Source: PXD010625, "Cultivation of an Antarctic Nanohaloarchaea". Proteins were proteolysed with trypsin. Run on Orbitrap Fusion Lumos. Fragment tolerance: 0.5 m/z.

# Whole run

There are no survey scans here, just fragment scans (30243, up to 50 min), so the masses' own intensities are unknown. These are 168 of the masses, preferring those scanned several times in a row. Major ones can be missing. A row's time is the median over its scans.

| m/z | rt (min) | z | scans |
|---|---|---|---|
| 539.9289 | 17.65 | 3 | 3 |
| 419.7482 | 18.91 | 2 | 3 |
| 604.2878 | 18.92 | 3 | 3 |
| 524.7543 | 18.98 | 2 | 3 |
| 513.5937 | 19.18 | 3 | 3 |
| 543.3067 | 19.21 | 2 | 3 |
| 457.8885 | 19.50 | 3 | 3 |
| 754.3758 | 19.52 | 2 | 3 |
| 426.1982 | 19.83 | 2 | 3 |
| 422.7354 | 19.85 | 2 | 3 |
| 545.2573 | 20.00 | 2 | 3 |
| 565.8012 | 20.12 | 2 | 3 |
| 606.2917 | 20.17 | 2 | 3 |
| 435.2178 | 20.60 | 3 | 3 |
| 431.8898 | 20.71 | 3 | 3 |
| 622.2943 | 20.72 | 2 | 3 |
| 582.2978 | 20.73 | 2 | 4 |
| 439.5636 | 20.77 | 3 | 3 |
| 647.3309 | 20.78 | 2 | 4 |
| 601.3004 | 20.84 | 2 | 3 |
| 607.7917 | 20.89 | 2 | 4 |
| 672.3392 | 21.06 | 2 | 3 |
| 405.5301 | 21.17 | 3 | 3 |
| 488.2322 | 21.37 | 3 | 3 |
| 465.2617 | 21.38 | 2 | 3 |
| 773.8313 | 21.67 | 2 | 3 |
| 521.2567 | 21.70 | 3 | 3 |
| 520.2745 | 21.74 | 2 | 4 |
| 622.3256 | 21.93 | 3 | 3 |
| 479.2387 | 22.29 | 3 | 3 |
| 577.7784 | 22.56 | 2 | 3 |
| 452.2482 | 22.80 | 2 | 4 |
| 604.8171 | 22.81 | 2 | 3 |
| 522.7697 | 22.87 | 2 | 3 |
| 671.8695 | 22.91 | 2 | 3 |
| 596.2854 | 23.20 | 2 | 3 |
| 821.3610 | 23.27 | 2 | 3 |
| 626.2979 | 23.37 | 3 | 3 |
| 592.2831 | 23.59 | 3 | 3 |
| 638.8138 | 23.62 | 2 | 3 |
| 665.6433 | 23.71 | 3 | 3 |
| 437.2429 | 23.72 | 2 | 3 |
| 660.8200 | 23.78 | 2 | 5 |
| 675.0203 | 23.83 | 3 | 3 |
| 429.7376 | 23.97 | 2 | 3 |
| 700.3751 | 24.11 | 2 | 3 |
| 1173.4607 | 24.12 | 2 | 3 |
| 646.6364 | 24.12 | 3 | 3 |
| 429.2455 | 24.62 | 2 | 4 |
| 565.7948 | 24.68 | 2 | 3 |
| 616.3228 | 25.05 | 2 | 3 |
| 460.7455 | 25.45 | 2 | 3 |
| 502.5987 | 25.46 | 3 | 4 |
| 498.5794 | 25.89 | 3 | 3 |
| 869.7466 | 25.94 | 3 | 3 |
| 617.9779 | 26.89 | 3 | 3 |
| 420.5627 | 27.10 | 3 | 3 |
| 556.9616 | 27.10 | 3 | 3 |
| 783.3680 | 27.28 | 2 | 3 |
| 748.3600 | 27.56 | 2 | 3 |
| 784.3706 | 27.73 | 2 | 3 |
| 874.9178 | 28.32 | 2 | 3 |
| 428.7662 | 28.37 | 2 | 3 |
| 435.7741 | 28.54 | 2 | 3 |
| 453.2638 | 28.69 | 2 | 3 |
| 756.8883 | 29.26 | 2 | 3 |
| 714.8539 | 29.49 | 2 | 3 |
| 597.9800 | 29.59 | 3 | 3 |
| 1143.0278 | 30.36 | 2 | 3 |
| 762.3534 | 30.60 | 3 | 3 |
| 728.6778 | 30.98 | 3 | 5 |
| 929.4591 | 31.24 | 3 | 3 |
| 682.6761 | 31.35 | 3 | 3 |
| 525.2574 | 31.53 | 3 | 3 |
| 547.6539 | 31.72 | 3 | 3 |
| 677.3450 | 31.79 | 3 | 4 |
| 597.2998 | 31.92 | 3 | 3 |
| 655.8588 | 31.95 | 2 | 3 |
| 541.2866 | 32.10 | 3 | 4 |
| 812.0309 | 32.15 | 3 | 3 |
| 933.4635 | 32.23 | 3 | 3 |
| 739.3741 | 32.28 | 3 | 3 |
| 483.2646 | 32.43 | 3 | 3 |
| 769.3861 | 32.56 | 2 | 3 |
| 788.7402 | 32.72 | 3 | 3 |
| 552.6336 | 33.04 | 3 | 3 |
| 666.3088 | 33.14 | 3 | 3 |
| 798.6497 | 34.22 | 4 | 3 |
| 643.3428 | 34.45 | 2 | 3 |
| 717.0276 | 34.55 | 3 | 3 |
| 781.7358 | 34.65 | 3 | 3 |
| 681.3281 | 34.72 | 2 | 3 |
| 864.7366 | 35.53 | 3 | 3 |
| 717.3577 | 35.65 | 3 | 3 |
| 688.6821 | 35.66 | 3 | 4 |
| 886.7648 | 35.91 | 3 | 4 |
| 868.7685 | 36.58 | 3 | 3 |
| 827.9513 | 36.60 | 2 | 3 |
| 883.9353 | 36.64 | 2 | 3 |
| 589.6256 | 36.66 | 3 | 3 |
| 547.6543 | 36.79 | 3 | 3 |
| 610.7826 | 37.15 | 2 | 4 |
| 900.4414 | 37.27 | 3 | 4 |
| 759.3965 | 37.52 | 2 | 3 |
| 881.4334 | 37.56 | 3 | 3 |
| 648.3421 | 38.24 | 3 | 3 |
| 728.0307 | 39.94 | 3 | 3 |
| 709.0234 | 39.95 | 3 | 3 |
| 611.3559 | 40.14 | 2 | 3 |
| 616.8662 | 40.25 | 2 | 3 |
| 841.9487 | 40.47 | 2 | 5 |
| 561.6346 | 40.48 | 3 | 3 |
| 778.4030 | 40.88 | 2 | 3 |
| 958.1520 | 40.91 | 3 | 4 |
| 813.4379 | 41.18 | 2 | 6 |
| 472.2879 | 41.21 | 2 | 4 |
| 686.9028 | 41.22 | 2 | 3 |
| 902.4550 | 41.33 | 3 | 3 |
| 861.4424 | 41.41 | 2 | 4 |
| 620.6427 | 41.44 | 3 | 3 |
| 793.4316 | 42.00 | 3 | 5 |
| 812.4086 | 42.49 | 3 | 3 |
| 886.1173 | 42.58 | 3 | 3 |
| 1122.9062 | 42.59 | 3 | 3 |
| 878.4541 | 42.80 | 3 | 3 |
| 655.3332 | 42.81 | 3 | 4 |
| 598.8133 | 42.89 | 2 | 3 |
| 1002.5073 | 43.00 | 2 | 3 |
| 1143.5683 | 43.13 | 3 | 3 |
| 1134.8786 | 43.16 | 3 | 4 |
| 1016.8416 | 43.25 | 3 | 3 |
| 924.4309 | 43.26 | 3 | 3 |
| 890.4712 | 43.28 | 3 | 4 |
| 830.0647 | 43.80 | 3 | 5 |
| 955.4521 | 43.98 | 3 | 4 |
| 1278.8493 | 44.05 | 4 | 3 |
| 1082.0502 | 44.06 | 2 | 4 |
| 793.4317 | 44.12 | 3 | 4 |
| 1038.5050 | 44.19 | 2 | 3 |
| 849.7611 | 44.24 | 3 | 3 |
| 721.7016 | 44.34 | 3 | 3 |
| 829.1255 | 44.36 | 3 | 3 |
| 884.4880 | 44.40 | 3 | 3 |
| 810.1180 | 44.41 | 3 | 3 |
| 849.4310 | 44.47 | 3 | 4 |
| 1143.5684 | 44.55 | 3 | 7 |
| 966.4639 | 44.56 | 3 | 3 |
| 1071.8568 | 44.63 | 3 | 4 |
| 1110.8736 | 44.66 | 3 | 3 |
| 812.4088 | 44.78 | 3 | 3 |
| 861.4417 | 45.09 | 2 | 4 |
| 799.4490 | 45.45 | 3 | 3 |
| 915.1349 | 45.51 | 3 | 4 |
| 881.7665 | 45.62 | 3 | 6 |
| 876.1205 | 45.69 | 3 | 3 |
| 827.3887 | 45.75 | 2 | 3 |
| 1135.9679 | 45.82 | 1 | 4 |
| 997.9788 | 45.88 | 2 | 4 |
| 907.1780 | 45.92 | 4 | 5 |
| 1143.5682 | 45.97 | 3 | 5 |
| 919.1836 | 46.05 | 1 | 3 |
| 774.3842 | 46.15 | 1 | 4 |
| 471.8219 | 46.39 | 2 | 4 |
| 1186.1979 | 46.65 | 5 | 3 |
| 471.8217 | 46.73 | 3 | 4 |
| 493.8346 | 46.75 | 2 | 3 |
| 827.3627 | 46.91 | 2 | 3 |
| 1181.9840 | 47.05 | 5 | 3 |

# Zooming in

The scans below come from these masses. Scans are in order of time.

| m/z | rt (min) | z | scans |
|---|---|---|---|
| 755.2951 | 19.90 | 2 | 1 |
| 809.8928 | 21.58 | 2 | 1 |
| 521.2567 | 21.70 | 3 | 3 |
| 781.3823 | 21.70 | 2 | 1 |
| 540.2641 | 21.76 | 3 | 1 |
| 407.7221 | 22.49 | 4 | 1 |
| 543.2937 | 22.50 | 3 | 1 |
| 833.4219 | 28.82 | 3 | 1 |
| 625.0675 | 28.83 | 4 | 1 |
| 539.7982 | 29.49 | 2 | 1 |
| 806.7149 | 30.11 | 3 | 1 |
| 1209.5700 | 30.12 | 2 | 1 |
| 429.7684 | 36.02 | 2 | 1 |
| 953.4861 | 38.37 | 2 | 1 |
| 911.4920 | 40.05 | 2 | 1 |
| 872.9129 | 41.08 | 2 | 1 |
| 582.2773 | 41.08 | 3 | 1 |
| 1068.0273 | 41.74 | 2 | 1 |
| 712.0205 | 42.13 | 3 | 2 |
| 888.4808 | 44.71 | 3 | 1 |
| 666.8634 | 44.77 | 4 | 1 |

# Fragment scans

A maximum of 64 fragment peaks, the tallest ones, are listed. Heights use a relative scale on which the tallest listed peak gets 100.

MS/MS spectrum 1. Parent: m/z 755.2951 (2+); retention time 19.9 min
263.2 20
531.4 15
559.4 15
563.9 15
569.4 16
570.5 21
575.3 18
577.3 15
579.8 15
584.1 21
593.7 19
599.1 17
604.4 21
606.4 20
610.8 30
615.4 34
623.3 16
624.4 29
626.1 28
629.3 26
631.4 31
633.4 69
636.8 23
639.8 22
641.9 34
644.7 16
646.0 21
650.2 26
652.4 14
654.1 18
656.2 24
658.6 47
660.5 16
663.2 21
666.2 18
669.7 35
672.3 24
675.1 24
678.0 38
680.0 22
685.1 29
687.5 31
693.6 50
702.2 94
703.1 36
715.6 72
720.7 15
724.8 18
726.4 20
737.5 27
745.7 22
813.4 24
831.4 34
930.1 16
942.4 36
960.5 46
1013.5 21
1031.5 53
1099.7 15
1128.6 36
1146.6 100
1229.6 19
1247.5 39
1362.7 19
Candidates:
* EETRADEEADTDE [very high]
Fragment ions: 1146.6 -> b10, 1031.5 -> b9, 960.5 -> b8, 1247.5 -> b11, 942.4 -> b8-H2O, 831.4 -> b7, 624.4 -> b11++, 813.4 -> b7-H2O, 1013.5 -> b9-H2O, 263.2 -> y2, 1229.6 -> b11-H2O, 1362.7 -> b12, 569.4 -> b5-H2O, 559.4 -> a5

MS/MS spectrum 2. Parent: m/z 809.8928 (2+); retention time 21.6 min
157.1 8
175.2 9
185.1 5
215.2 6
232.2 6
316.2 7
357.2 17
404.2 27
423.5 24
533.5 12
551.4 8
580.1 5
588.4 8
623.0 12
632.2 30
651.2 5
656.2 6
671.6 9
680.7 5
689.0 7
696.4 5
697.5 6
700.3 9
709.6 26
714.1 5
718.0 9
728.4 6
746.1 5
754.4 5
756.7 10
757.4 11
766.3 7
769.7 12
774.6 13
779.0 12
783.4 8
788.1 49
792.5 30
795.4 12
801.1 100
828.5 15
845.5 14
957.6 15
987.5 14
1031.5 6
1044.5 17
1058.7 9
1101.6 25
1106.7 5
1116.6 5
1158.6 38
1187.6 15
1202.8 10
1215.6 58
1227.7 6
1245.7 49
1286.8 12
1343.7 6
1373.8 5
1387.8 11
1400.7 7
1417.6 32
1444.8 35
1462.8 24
Candidates:
* ALD[Carbamidomethyl]SGGSEGRVEATGR [moderate]
Fragment ions: 801.1 -> parent-H2O++, 1215.6 -> b12, 1158.6 -> y12-NH3, 1444.8 -> b15, 1417.6 -> y14-NH3, 632.2 -> y13++ or y6, 404.2 -> y4, 1101.6 -> y11-NH3, 423.5 -> y8++, 357.2 -> b3, 1044.5 -> y10-NH3, 957.6 -> y9-NH3, 828.5 -> y8-NH3, 1187.6 -> a12, 987.5 -> b10, 845.5 -> y8, 774.6 -> y15++, 623.0 -> y13-H2O++, 533.5 -> y5, 1387.8 -> b14, 718.0 -> y14++, 175.2 -> y1, 588.4 -> y12++, 316.2 -> y3-NH3, 232.2 -> y2, 215.2 -> y2-NH3, 185.1 -> b2

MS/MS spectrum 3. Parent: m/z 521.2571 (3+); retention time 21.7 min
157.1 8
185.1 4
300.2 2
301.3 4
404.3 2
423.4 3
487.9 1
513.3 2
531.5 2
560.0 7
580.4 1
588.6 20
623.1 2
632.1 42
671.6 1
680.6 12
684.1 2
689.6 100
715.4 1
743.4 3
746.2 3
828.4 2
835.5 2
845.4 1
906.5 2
Candidates:
* ALDSGGSEGRVEATGR [very high]
Fragment ions: 689.6 -> y14++, 632.1 -> y13++, 588.6 -> y12++, 680.6 -> y14-H2O++, 157.1 -> a2 or y1-H2O, 560.0 -> y11++, 185.1 -> b2, 746.2 -> y15++, 423.4 -> y8++, 828.4 -> y8-NH3, 300.2 -> b3, 623.1 -> y13-H2O++, 845.4 -> y8

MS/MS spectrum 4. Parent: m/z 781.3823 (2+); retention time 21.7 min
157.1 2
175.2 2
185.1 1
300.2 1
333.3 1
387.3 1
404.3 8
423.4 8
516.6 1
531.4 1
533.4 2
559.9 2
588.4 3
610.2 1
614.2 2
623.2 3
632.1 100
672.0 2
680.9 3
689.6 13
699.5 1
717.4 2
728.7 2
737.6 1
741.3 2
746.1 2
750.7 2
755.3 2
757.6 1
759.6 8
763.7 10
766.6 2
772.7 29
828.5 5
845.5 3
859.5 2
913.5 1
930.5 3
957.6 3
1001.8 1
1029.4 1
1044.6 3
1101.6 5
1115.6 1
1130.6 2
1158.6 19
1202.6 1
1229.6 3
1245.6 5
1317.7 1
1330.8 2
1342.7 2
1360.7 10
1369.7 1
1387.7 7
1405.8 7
The same neutral mass as scan 3, at another charge and at about the same time. Recurring here: that scan's y8, y8++, y13++ and y14++.
Candidates:
* ALDSGGSEGRVEATGR [very high]
Fragment ions: 632.1 -> y13++, 772.7 -> parent-H2O++, 1158.6 -> b12, 689.6 -> y14++, 1360.7 -> y14-NH3, 423.4 -> y8++, 404.3 -> y4, 1387.7 -> b15, 1101.6 -> y11-NH3, 828.5 -> y8-NH3, 1245.6 -> y13-NH3, 957.6 -> y9-NH3, 1229.6 -> b13, 1044.6 -> y10-NH3, 930.5 -> b10, 845.5 -> y8, 533.4 -> y5, 175.2 -> y1, 717.4 -> b8

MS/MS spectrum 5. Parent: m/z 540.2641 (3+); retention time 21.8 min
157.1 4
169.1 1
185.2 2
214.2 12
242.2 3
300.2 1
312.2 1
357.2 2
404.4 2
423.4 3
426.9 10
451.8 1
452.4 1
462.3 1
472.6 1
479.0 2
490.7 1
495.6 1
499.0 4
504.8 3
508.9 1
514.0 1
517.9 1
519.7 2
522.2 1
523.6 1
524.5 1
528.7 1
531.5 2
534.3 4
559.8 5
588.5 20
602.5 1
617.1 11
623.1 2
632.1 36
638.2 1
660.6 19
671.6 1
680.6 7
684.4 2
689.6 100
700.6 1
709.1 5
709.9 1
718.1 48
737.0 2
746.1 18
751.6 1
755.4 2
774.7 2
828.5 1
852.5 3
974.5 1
Candidates:
* [Carbamidomethyl]-ALDSGGSEGRVEATGR [very low]
* ALDSGGSEGRVE[Carbamidomethyl]ATGR [very low]
* ALD[Carbamidomethyl]SGGSEGRVEATGR [very low]
* ALDSGGSE[Carbamidomethyl]GRVEATGR [very low]
Fragment ions, taking the likeliest candidate: 689.6 -> y14++, 632.1 -> y13++, 588.5 -> y12++, 746.1 -> y15++, 214.2 -> a2 or y2-H2O, 559.8 -> y11++, 157.1 -> y1-H2O, 534.3 -> parent-H2O+++, 423.4 -> y8++, 242.2 -> b2, 357.2 -> b3, 531.5 -> y10++, 479.0 -> y9-H2O++

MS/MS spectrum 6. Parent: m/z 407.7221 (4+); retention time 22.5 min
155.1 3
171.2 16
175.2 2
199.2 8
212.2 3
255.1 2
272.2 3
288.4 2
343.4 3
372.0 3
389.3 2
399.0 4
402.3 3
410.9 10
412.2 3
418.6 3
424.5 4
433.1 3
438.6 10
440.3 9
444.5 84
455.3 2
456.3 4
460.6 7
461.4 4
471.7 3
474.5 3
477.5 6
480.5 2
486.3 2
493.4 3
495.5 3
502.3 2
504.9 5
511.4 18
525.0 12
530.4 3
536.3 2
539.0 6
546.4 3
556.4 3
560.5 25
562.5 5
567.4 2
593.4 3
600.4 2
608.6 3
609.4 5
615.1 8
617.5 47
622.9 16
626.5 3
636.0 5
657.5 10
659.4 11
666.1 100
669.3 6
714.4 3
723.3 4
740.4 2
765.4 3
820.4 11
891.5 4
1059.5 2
Candidates:
* VVVPNAHREDAPAPR [very high]
Fragment ions: 666.1 -> y12++, 444.5 -> y12+++, 617.5 -> y11++, 560.5 -> y10++, 511.4 -> y5, 171.2 -> a2, 525.0 -> y9++, 440.3 -> y4, 199.2 -> b2, 456.3 -> y8++, 626.5 -> y6, 343.4 -> y3, 272.2 -> y2, 175.2 -> y1

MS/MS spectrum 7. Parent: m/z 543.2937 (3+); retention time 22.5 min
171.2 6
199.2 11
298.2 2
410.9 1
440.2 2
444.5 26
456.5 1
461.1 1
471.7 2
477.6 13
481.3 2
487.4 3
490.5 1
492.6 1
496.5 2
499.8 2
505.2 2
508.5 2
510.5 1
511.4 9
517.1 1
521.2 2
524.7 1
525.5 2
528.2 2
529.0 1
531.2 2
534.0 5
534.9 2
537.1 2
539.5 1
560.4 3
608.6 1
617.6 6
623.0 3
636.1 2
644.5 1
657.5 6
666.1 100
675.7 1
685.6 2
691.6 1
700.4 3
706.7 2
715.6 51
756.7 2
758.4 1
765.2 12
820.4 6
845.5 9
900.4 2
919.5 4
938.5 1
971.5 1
Same neutral mass as scan 6, at another charge and at about the same time. Recurring here: scan 6's b2, y5, y10++, y11++, y12++ and y12+++.
Candidates:
* VVVPNAHREDAPAPR [very high]
Fragment ions: 666.1 -> y12++, 715.6 -> y13++, 444.5 -> y12+++, 477.6 -> y13+++, 765.2 -> y14++, 199.2 -> b2, 845.5 -> a8, 511.4 -> y5, 171.2 -> a2, 617.6 -> y11++, 700.4 -> b7-NH3, 560.4 -> y10++

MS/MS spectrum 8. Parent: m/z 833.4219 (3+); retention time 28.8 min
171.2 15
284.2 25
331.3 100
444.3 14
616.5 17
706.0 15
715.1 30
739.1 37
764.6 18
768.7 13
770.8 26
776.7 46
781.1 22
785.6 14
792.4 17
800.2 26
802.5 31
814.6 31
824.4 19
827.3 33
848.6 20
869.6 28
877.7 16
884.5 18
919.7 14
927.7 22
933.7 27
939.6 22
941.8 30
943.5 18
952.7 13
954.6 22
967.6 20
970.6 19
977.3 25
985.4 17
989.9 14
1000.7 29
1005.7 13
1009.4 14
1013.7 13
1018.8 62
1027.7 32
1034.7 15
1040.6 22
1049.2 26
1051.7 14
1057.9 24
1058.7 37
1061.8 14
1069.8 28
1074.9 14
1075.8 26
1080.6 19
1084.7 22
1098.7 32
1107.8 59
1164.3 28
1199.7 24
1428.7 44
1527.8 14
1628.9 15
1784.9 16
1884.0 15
Candidates:
* VAIVDDKQTVGGNC[Carbamidomethyl]THWATIPSK as its M+1 isotope [very high]
Fragment ions: 331.3 -> y3, 1018.8 -> b19-H2O++, 1107.8 -> y20++, 776.7 -> y21+++, 1428.7 -> y13, 739.1 -> y20+++, 827.3 -> parent-H2O+++, 1027.7 -> b19++, 1098.7 -> y20-H2O++ or a11, 802.5 -> y7, 814.6 -> y15++, 941.8 -> b17++, 715.1 -> y13++, 1000.7 -> y18++, 1164.3 -> y21++, 869.6 -> b8, 1069.8 -> b10, 800.2 -> y22+++, 1049.2 -> y19-H2O++, 284.2 -> b3, 977.3 -> b18++, 1199.7 -> y22++, 1057.9 -> y19++, 1040.6 -> y9, 939.6 -> y8, 848.6 -> b16++, 970.6 -> b9, 764.6 -> y14++, 616.5 -> y6, 171.2 -> b2, 706.0 -> y13-H2O++ or y19+++, 1628.9 -> y15, 1051.7 -> b10-H2O, 785.6 -> y7-NH3, 444.3 -> y4, 1527.8 -> y14

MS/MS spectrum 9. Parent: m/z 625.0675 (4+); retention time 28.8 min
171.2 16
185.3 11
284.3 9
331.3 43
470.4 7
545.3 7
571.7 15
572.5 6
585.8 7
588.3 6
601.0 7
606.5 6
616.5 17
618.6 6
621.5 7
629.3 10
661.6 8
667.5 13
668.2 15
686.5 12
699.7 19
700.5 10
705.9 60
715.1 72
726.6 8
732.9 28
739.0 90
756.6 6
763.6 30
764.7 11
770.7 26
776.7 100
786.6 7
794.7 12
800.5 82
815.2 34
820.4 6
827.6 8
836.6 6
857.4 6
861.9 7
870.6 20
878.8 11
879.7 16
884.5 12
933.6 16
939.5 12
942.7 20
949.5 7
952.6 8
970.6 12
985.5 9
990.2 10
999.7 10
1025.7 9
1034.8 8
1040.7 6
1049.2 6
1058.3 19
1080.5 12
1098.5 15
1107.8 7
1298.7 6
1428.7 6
Candidates:
* VAIVDDKQTVGGNC[Carbamidomethyl]THWATIPSK [very high]
Fragment ions: 776.7 -> y21+++, 739.0 -> y20+++, 800.5 -> y22+++, 715.1 -> y13++, 705.9 -> y19+++, 331.3 -> y3, 815.2 -> y15++, 1058.3 -> y19++, 616.5 -> y6, 171.2 -> b2, 667.5 -> y18+++, 686.5 -> y12++, 970.6 -> b9, 939.5 -> y8, 878.8 -> y16++, 629.3 -> y17+++, 284.3 -> b3, 952.6 -> b9-H2O, 1107.8 -> y20++, 545.3 -> y5, 601.0 -> y10++, 1428.7 -> y13, 1040.7 -> y9, 1049.2 -> y19-H2O++

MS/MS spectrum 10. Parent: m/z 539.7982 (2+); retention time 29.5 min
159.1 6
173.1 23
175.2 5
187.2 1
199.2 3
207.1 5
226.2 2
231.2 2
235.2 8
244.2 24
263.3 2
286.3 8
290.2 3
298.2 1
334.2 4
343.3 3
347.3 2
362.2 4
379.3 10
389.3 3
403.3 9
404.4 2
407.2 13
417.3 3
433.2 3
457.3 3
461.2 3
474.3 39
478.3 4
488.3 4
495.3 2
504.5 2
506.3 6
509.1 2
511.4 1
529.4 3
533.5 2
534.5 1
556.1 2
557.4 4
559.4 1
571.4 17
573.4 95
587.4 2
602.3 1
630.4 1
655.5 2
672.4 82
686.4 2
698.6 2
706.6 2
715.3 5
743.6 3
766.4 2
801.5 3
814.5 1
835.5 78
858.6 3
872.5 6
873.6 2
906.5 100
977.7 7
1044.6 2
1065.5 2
Candidates:
* TAAYVVAIDR [very high]
Fragment ions: 906.5 -> y8, 573.4 -> y5, 672.4 -> y6, 835.5 -> y7, 474.3 -> y4, 244.2 -> b3, 173.1 -> b2, 407.2 -> b4, 379.3 -> a4, 403.3 -> y3, 977.7 -> y9, 506.3 -> b5, 175.2 -> y1, 488.3 -> b5-H2O, 478.3 -> a5, 389.3 -> b4-H2O, 457.3 -> y4-NH3, 290.2 -> y2, 226.2 -> b3-H2O, 404.4 -> y3 13C

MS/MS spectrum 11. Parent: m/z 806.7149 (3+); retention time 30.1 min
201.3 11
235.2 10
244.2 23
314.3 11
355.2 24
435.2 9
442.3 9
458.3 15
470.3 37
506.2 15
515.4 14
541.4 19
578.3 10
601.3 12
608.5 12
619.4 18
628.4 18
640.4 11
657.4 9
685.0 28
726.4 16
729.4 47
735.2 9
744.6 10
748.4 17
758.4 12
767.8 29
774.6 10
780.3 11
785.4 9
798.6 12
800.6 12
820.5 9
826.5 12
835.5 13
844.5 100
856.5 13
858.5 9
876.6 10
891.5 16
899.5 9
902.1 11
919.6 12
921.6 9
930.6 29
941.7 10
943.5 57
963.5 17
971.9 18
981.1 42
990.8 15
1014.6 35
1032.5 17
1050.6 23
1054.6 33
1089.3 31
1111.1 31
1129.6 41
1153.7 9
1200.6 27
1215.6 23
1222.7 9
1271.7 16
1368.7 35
Candidates:
* AYAEALESGASPAADAVDTSAPEPK [very high]
Fragment ions: 844.5 -> y8, 943.5 -> y9, 729.4 -> y7, 1129.6 -> y11, 470.3 -> y4, 1368.7 -> y14, 1014.6 -> y10, 930.6 -> b20-H2O++, 685.0 -> y14++, 1200.6 -> y12, 355.2 -> y3-H2O, 244.2 -> y2, 1050.6 -> b11, 541.4 -> y5, 619.4 -> b6, 628.4 -> y6, 1032.5 -> b11-H2O, 963.5 -> b10, 748.4 -> b7, 891.5 -> y19-H2O++, 1271.7 -> y13, 506.2 -> b5, 835.5 -> b8, 235.2 -> b2, 435.2 -> b4

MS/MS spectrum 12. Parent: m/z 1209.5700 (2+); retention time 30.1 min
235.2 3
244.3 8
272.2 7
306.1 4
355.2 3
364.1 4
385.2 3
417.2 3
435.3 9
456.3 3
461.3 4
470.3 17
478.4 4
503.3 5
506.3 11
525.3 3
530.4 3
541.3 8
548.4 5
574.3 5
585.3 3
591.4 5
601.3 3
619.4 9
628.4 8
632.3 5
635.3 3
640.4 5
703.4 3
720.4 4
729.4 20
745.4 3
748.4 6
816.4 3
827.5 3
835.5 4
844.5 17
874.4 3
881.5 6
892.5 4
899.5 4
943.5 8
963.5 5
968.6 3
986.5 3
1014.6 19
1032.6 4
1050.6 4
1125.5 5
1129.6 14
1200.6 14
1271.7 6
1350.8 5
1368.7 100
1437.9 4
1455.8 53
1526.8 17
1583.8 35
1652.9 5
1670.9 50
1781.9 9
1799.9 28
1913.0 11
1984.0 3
Same neutral mass as scan 11, in a different charge state and at about the same time. The peaks in common include scan 11's y5, y6, y7, y8, y9, y10, y11 and y14.
Candidates:
* AYAEALESGASPAADAVDTSAPEPK [very high]
Fragment ions: 1368.7 -> y14, 1455.8 -> y15, 1670.9 -> y18, 1583.8 -> y17, 1799.9 -> y19, 729.4 -> y7, 1014.6 -> y10, 470.3 -> y4, 1526.8 -> y16, 844.5 -> y8, 1129.6 -> y11, 1913.0 -> y20, 506.3 -> b5, 619.4 -> b6, 1781.9 -> y19-H2O, 435.3 -> b4, 541.3 -> y5, 943.5 -> y9, 628.4 -> y6, 244.3 -> y2, 748.4 -> b7, 963.5 -> b10, 591.4 -> a6, 1652.9 -> y18-H2O, 1350.8 -> y14-H2O, 892.5 -> b9, 478.4 -> a5, 1437.9 -> y15-H2O, 306.1 -> b3, 1032.6 -> b11-H2O, 1050.6 -> b11, 835.5 -> b8, 720.4 -> a7, 827.5 -> y8-NH3, 874.4 -> b9-H2O, 235.2 -> b2, 1984.0 -> y21, 355.2 -> y3-H2O, 417.2 -> b4-H2O

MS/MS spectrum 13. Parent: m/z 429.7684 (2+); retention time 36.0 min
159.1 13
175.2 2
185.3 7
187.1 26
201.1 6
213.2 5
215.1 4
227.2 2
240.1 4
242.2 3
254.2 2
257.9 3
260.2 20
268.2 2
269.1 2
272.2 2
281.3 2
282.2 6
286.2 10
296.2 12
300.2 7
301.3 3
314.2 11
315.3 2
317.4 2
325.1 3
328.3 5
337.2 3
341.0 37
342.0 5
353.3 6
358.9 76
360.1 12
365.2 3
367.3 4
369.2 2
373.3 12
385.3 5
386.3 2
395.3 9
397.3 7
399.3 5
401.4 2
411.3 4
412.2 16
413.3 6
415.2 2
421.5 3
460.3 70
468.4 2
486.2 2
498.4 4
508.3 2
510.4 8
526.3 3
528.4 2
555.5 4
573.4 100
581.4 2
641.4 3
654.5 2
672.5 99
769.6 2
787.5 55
Candidates:
* ADVVTLLK [high]
Fragment ions: 573.4 -> y5, 672.5 -> y6, 787.5 -> y7, 187.1 -> b2, 260.2 -> y2, 159.1 -> a2, 373.3 -> y3, 286.2 -> b3, 555.5 -> y5-H2O, 242.2 -> y2-H2O, 468.4 -> b5-H2O, 654.5 -> y6-H2O, 486.2 -> b5, 769.6 -> y7-H2O, 268.2 -> b3-H2O, 581.4 -> b6-H2O

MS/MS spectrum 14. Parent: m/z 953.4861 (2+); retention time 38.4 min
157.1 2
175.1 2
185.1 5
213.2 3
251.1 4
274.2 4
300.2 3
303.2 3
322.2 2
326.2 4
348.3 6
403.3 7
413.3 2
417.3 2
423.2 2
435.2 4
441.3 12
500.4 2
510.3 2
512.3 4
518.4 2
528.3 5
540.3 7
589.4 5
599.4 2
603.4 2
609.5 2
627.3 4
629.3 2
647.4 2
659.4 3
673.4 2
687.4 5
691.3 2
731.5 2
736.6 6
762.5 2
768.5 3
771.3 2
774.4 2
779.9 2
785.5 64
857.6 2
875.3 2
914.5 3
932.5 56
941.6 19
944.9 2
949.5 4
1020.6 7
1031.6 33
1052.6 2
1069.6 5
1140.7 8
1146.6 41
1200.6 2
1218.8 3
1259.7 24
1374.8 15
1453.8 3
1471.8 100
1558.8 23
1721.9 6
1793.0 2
Candidates:
* IAYSPDLDVFPVADEVR [very high]
Fragment ions: 1471.8 -> y13, 785.5 -> y7, 932.5 -> y8, 1146.6 -> y10, 1031.6 -> y9, 1259.7 -> y11, 1558.8 -> y14, 1374.8 -> y12, 403.3 -> y3, 1721.9 -> y15, 736.6 -> y13++, 348.3 -> b3, 185.1 -> b2, 589.4 -> y5, 274.2 -> y2, 435.2 -> b4, 1218.8 -> b11, 768.5 -> y7-NH3, 1453.8 -> y13-H2O, 914.5 -> y8-H2O, 518.4 -> y4, 417.3 -> b4-H2O, 1200.6 -> b11-H2O, 175.1 -> y1, 647.4 -> b6, 629.3 -> b6-H2O

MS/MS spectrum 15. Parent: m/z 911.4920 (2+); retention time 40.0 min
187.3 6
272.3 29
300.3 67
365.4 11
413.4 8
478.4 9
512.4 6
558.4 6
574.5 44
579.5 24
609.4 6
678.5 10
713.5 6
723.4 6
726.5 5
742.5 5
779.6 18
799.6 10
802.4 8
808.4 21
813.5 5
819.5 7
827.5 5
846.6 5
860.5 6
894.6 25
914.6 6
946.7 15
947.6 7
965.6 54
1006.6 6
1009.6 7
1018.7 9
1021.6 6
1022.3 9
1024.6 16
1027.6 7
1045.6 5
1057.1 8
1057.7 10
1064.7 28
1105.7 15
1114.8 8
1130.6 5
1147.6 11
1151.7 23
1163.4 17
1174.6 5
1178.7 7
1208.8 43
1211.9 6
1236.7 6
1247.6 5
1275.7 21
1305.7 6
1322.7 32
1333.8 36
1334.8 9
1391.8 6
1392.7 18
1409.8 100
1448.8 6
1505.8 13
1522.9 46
Candidates:
* LWISNGSVADTVTLFAK [very high]
Fragment ions: 1409.8 -> y14, 300.3 -> b2, 965.6 -> y9, 1522.9 -> y15, 1208.8 -> y12, 1322.7 -> y13, 272.3 -> a2, 1064.7 -> y10, 894.6 -> y8, 579.5 -> y5, 1151.7 -> y11, 779.6 -> y7, 1392.7 -> y14-NH3, 1505.8 -> y15-NH3, 365.4 -> y3, 678.5 -> y6, 478.4 -> y4, 413.4 -> b3, 1305.7 -> y13-NH3, 1391.8 -> y14-H2O

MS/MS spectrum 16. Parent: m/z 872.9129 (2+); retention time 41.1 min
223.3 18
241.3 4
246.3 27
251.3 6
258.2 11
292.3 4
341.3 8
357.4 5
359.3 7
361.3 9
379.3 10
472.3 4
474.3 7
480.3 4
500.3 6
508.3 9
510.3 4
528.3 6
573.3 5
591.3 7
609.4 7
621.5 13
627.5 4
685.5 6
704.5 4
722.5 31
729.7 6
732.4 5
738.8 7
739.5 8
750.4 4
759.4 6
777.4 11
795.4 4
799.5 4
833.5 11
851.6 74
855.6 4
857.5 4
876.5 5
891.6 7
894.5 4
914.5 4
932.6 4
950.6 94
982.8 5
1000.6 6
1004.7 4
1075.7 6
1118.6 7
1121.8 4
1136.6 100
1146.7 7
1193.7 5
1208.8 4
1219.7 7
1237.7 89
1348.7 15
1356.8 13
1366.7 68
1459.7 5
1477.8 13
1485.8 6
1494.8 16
Candidates:
* SYQETWVETFLDAR [very high]
Fragment ions: 1136.6 -> y9, 950.6 -> y8, 1237.7 -> y10, 851.6 -> y7, 1366.7 -> y11, 722.5 -> y6, 246.3 -> y2, 223.3 -> a2, 1494.8 -> y12, 1348.7 -> y11-H2O, 1356.8 -> a11, 621.5 -> y5, 1477.8 -> y12-NH3, 777.4 -> b6-H2O, 833.5 -> y7-H2O, 379.3 -> b3, 361.3 -> y3, 508.3 -> b4, 591.3 -> b5-H2O, 474.3 -> y4, 609.4 -> b5, 1118.6 -> y9-H2O, 1219.7 -> y10-H2O, 251.3 -> b2, 876.5 -> b7-H2O, 932.6 -> y8-H2O, 704.5 -> y6-H2O, 894.5 -> b7, 480.3 -> a4, 795.4 -> b6

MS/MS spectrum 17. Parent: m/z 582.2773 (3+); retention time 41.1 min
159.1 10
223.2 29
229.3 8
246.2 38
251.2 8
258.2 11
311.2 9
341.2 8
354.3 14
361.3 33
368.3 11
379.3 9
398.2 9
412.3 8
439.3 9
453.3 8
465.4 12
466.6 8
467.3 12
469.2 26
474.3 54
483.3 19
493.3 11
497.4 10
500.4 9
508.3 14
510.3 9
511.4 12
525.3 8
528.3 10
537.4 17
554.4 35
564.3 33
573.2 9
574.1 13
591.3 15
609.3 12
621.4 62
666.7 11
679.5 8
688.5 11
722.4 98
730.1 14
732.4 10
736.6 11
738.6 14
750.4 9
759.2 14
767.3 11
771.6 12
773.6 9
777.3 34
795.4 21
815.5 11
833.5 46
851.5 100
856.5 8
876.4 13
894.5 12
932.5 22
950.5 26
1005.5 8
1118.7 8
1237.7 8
Same neutral mass as scan 16, at another charge and at about the same time. The peaks in common include that scan's y2, y3, y4, y5, y6, y7, y8 and y10.
Candidates:
* SYQETWVETFLDAR [very high]
Fragment ions: 851.5 -> y7, 722.4 -> y6, 621.4 -> y5, 474.3 -> y4, 246.2 -> y2, 361.3 -> y3, 223.2 -> a2, 950.5 -> y8, 932.5 -> y8-H2O, 795.4 -> b6, 591.3 -> b5-H2O, 508.3 -> b4, 876.4 -> b7-H2O, 609.3 -> b5, 894.5 -> b7, 159.1 -> Imm-W, 379.3 -> b3, 750.4 -> b12++, 311.2 -> y5++, 1005.5 -> b8-H2O, 251.2 -> b2, 1237.7 -> y10, 229.3 -> y2-NH3, 1118.7 -> y9-H2O

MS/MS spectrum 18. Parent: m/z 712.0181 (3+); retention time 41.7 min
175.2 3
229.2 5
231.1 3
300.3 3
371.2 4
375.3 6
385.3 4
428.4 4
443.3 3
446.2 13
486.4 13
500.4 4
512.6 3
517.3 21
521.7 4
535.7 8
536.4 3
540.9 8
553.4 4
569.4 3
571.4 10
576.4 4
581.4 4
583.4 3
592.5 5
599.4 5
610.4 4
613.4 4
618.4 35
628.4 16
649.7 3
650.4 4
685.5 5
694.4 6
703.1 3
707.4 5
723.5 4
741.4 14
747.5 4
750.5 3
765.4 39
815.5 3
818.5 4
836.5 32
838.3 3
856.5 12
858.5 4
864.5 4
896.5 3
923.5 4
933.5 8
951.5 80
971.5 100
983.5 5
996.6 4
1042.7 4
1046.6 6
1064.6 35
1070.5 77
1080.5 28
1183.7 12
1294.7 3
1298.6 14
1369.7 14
Candidates:
* RLDGEGIDDVIDAFTAAAER [very high]
Fragment ions: 971.5 -> b9, 951.5 -> y9, 1070.5 -> b10, 765.4 -> y7, 618.4 -> y6, 1064.6 -> y10, 836.5 -> y8, 517.3 -> y5, 628.4 -> b6, 741.4 -> b7, 1369.7 -> b13, 1298.6 -> b12, 486.4 -> b9++, 446.2 -> y4, 1183.7 -> b11, 856.5 -> b8, 571.4 -> b5, 1046.6 -> y10-H2O, 375.3 -> y3, 685.5 -> b13++, 592.5 -> b11++, 610.4 -> b6-H2O, 723.5 -> b7-H2O, 500.4 -> y5-NH3, 371.2 -> b7++, 818.5 -> y8-H2O, 747.5 -> y7-H2O, 385.3 -> b3, 583.4 -> b11-H2O++, 175.2 -> y1

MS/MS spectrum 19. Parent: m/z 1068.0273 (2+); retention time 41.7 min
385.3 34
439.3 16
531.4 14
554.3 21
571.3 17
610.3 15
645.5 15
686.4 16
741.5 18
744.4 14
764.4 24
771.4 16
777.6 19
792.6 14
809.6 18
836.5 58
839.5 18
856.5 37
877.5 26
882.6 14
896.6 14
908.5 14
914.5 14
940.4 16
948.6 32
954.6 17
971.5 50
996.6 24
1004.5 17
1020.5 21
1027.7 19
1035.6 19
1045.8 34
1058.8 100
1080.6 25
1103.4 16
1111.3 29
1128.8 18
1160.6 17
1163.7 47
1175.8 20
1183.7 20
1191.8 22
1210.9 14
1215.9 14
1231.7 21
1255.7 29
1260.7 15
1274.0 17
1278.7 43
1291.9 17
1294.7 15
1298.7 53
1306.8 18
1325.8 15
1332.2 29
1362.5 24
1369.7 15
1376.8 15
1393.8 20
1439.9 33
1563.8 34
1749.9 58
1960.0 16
Candidates:
* RLDGEGIDDVIDAFTAAAER as its M+1 isotope [very high]
Fragment ions: 1058.8 -> parent-H2O++, 1749.9 -> y17, 836.5 -> y8, 1298.7 -> b12, 971.5 -> b9, 1163.7 -> y11, 1278.7 -> y12, 856.5 -> b8, 1563.8 -> y15, 385.3 -> b3, 554.3 -> b5-NH3, 1183.7 -> b11, 1393.8 -> y13, 741.5 -> b7, 839.5 -> b8-NH3, 809.6 -> b15++, 571.3 -> b5, 954.6 -> b9-NH3, 1960.0 -> b19, 1369.7 -> b13, 610.3 -> b6-H2O, 1260.7 -> y12-H2O

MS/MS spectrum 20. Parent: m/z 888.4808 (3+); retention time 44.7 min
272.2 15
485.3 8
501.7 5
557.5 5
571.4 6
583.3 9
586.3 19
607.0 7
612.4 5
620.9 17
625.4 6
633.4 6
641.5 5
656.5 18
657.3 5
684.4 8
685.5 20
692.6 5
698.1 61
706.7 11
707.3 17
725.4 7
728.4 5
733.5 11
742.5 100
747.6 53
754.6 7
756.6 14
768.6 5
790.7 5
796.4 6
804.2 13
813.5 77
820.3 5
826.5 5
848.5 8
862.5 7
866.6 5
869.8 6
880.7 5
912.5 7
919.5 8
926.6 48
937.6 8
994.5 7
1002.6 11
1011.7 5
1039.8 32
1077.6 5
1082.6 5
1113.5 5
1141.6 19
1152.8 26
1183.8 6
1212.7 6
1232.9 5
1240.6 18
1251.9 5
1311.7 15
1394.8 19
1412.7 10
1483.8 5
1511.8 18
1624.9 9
Candidates:
* GGDYPYRGAGFVATVILLAGVTNVPR [very high]
Fragment ions: 742.5 -> y7, 813.5 -> y8, 698.1 -> b14-H2O++, 747.6 -> b15-H2O++, 926.6 -> y9, 1039.8 -> y10 or b21++, 1152.8 -> y11, 685.5 -> y6, 586.3 -> y5, 1141.6 -> b11, 1394.8 -> b14-H2O, 1511.8 -> b15, 1240.6 -> b12, 656.5 -> b13++, 620.9 -> b12++, 1311.7 -> b13, 272.2 -> y2, 756.6 -> b15++, 804.2 -> b16-H2O++ or b16-NH3++, 706.7 -> b14++, 1412.7 -> b14, 1624.9 -> b16, 919.5 -> b9-H2O, 848.5 -> b8-H2O, 485.3 -> y4, 937.6 -> b9, 994.5 -> b10, 796.4 -> y8-NH3, 571.4 -> b11++, 1251.9 -> y12, 826.5 -> y16-H2O++, 1113.5 -> a11

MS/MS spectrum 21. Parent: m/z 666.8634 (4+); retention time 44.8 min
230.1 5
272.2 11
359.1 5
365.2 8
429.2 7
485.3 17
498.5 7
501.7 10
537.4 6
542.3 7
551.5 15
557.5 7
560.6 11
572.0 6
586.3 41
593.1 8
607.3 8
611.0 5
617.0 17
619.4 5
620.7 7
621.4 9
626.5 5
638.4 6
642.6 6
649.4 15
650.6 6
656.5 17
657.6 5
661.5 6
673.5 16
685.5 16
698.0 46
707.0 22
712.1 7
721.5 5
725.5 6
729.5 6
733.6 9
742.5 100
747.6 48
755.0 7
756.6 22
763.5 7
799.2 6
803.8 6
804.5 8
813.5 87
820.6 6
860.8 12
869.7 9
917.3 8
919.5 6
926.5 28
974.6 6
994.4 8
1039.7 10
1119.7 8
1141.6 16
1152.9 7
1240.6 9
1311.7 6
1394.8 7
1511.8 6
Candidates:
* GGDYPYRGAGFVATVILLAGVTNVPR as its M+1 isotope [very high]
Fragment ions: 742.5 -> y7, 813.5 -> y8, 747.6 -> b15-H2O++, 698.0 -> b14-H2O++, 586.3 -> y5, 926.5 -> y9, 707.0 -> b14++, 756.6 -> b15++, 485.3 -> y4, 656.5 -> b13++, 685.5 -> y6, 1141.6 -> b11, 860.8 -> b17-H2O++ or b17-NH3++, 272.2 -> y2, 1039.7 -> y10, 1240.6 -> b12, 869.7 -> b17++, 365.2 -> a4, 994.4 -> b10, 1394.8 -> b14-H2O, 1152.9 -> y11, 1511.8 -> b15, 1311.7 -> b13, 626.5 -> y12++, 230.1 -> b3

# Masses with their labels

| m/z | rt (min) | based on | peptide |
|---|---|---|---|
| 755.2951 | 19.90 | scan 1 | EETRADEEADTDE |
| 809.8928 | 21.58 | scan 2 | ALD[Carbamidomethyl]SGGSEGRVEATGR (uncertain) |
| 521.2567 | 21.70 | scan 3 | ALDSGGSEGRVEATGR |
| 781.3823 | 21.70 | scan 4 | ALDSGGSEGRVEATGR |
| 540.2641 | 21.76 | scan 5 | [Carbamidomethyl]-ALDSGGSEGRVEATGR (only a guess) |
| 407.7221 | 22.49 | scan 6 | VVVPNAHREDAPAPR |
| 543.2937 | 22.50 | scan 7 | VVVPNAHREDAPAPR |
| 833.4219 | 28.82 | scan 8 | VAIVDDKQTVGGNC[Carbamidomethyl]THWATIPSK as its M+1 isotope |
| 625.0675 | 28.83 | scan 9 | VAIVDDKQTVGGNC[Carbamidomethyl]THWATIPSK |
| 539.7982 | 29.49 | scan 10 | TAAYVVAIDR |
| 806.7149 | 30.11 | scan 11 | AYAEALESGASPAADAVDTSAPEPK |
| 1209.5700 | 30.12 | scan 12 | AYAEALESGASPAADAVDTSAPEPK |
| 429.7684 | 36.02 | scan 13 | ADVVTLLK |
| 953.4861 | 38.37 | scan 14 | IAYSPDLDVFPVADEVR |
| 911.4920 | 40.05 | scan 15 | LWISNGSVADTVTLFAK |
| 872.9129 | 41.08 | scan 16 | SYQETWVETFLDAR |
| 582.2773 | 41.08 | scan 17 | SYQETWVETFLDAR |
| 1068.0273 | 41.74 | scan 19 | RLDGEGIDDVIDAFTAAAER as its M+1 isotope |
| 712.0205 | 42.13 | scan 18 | RLDGEGIDDVIDAFTAAAER |
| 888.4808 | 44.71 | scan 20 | GGDYPYRGAGFVATVILLAGVTNVPR |
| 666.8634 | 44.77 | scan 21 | GGDYPYRGAGFVATVILLAGVTNVPR as its M+1 isotope |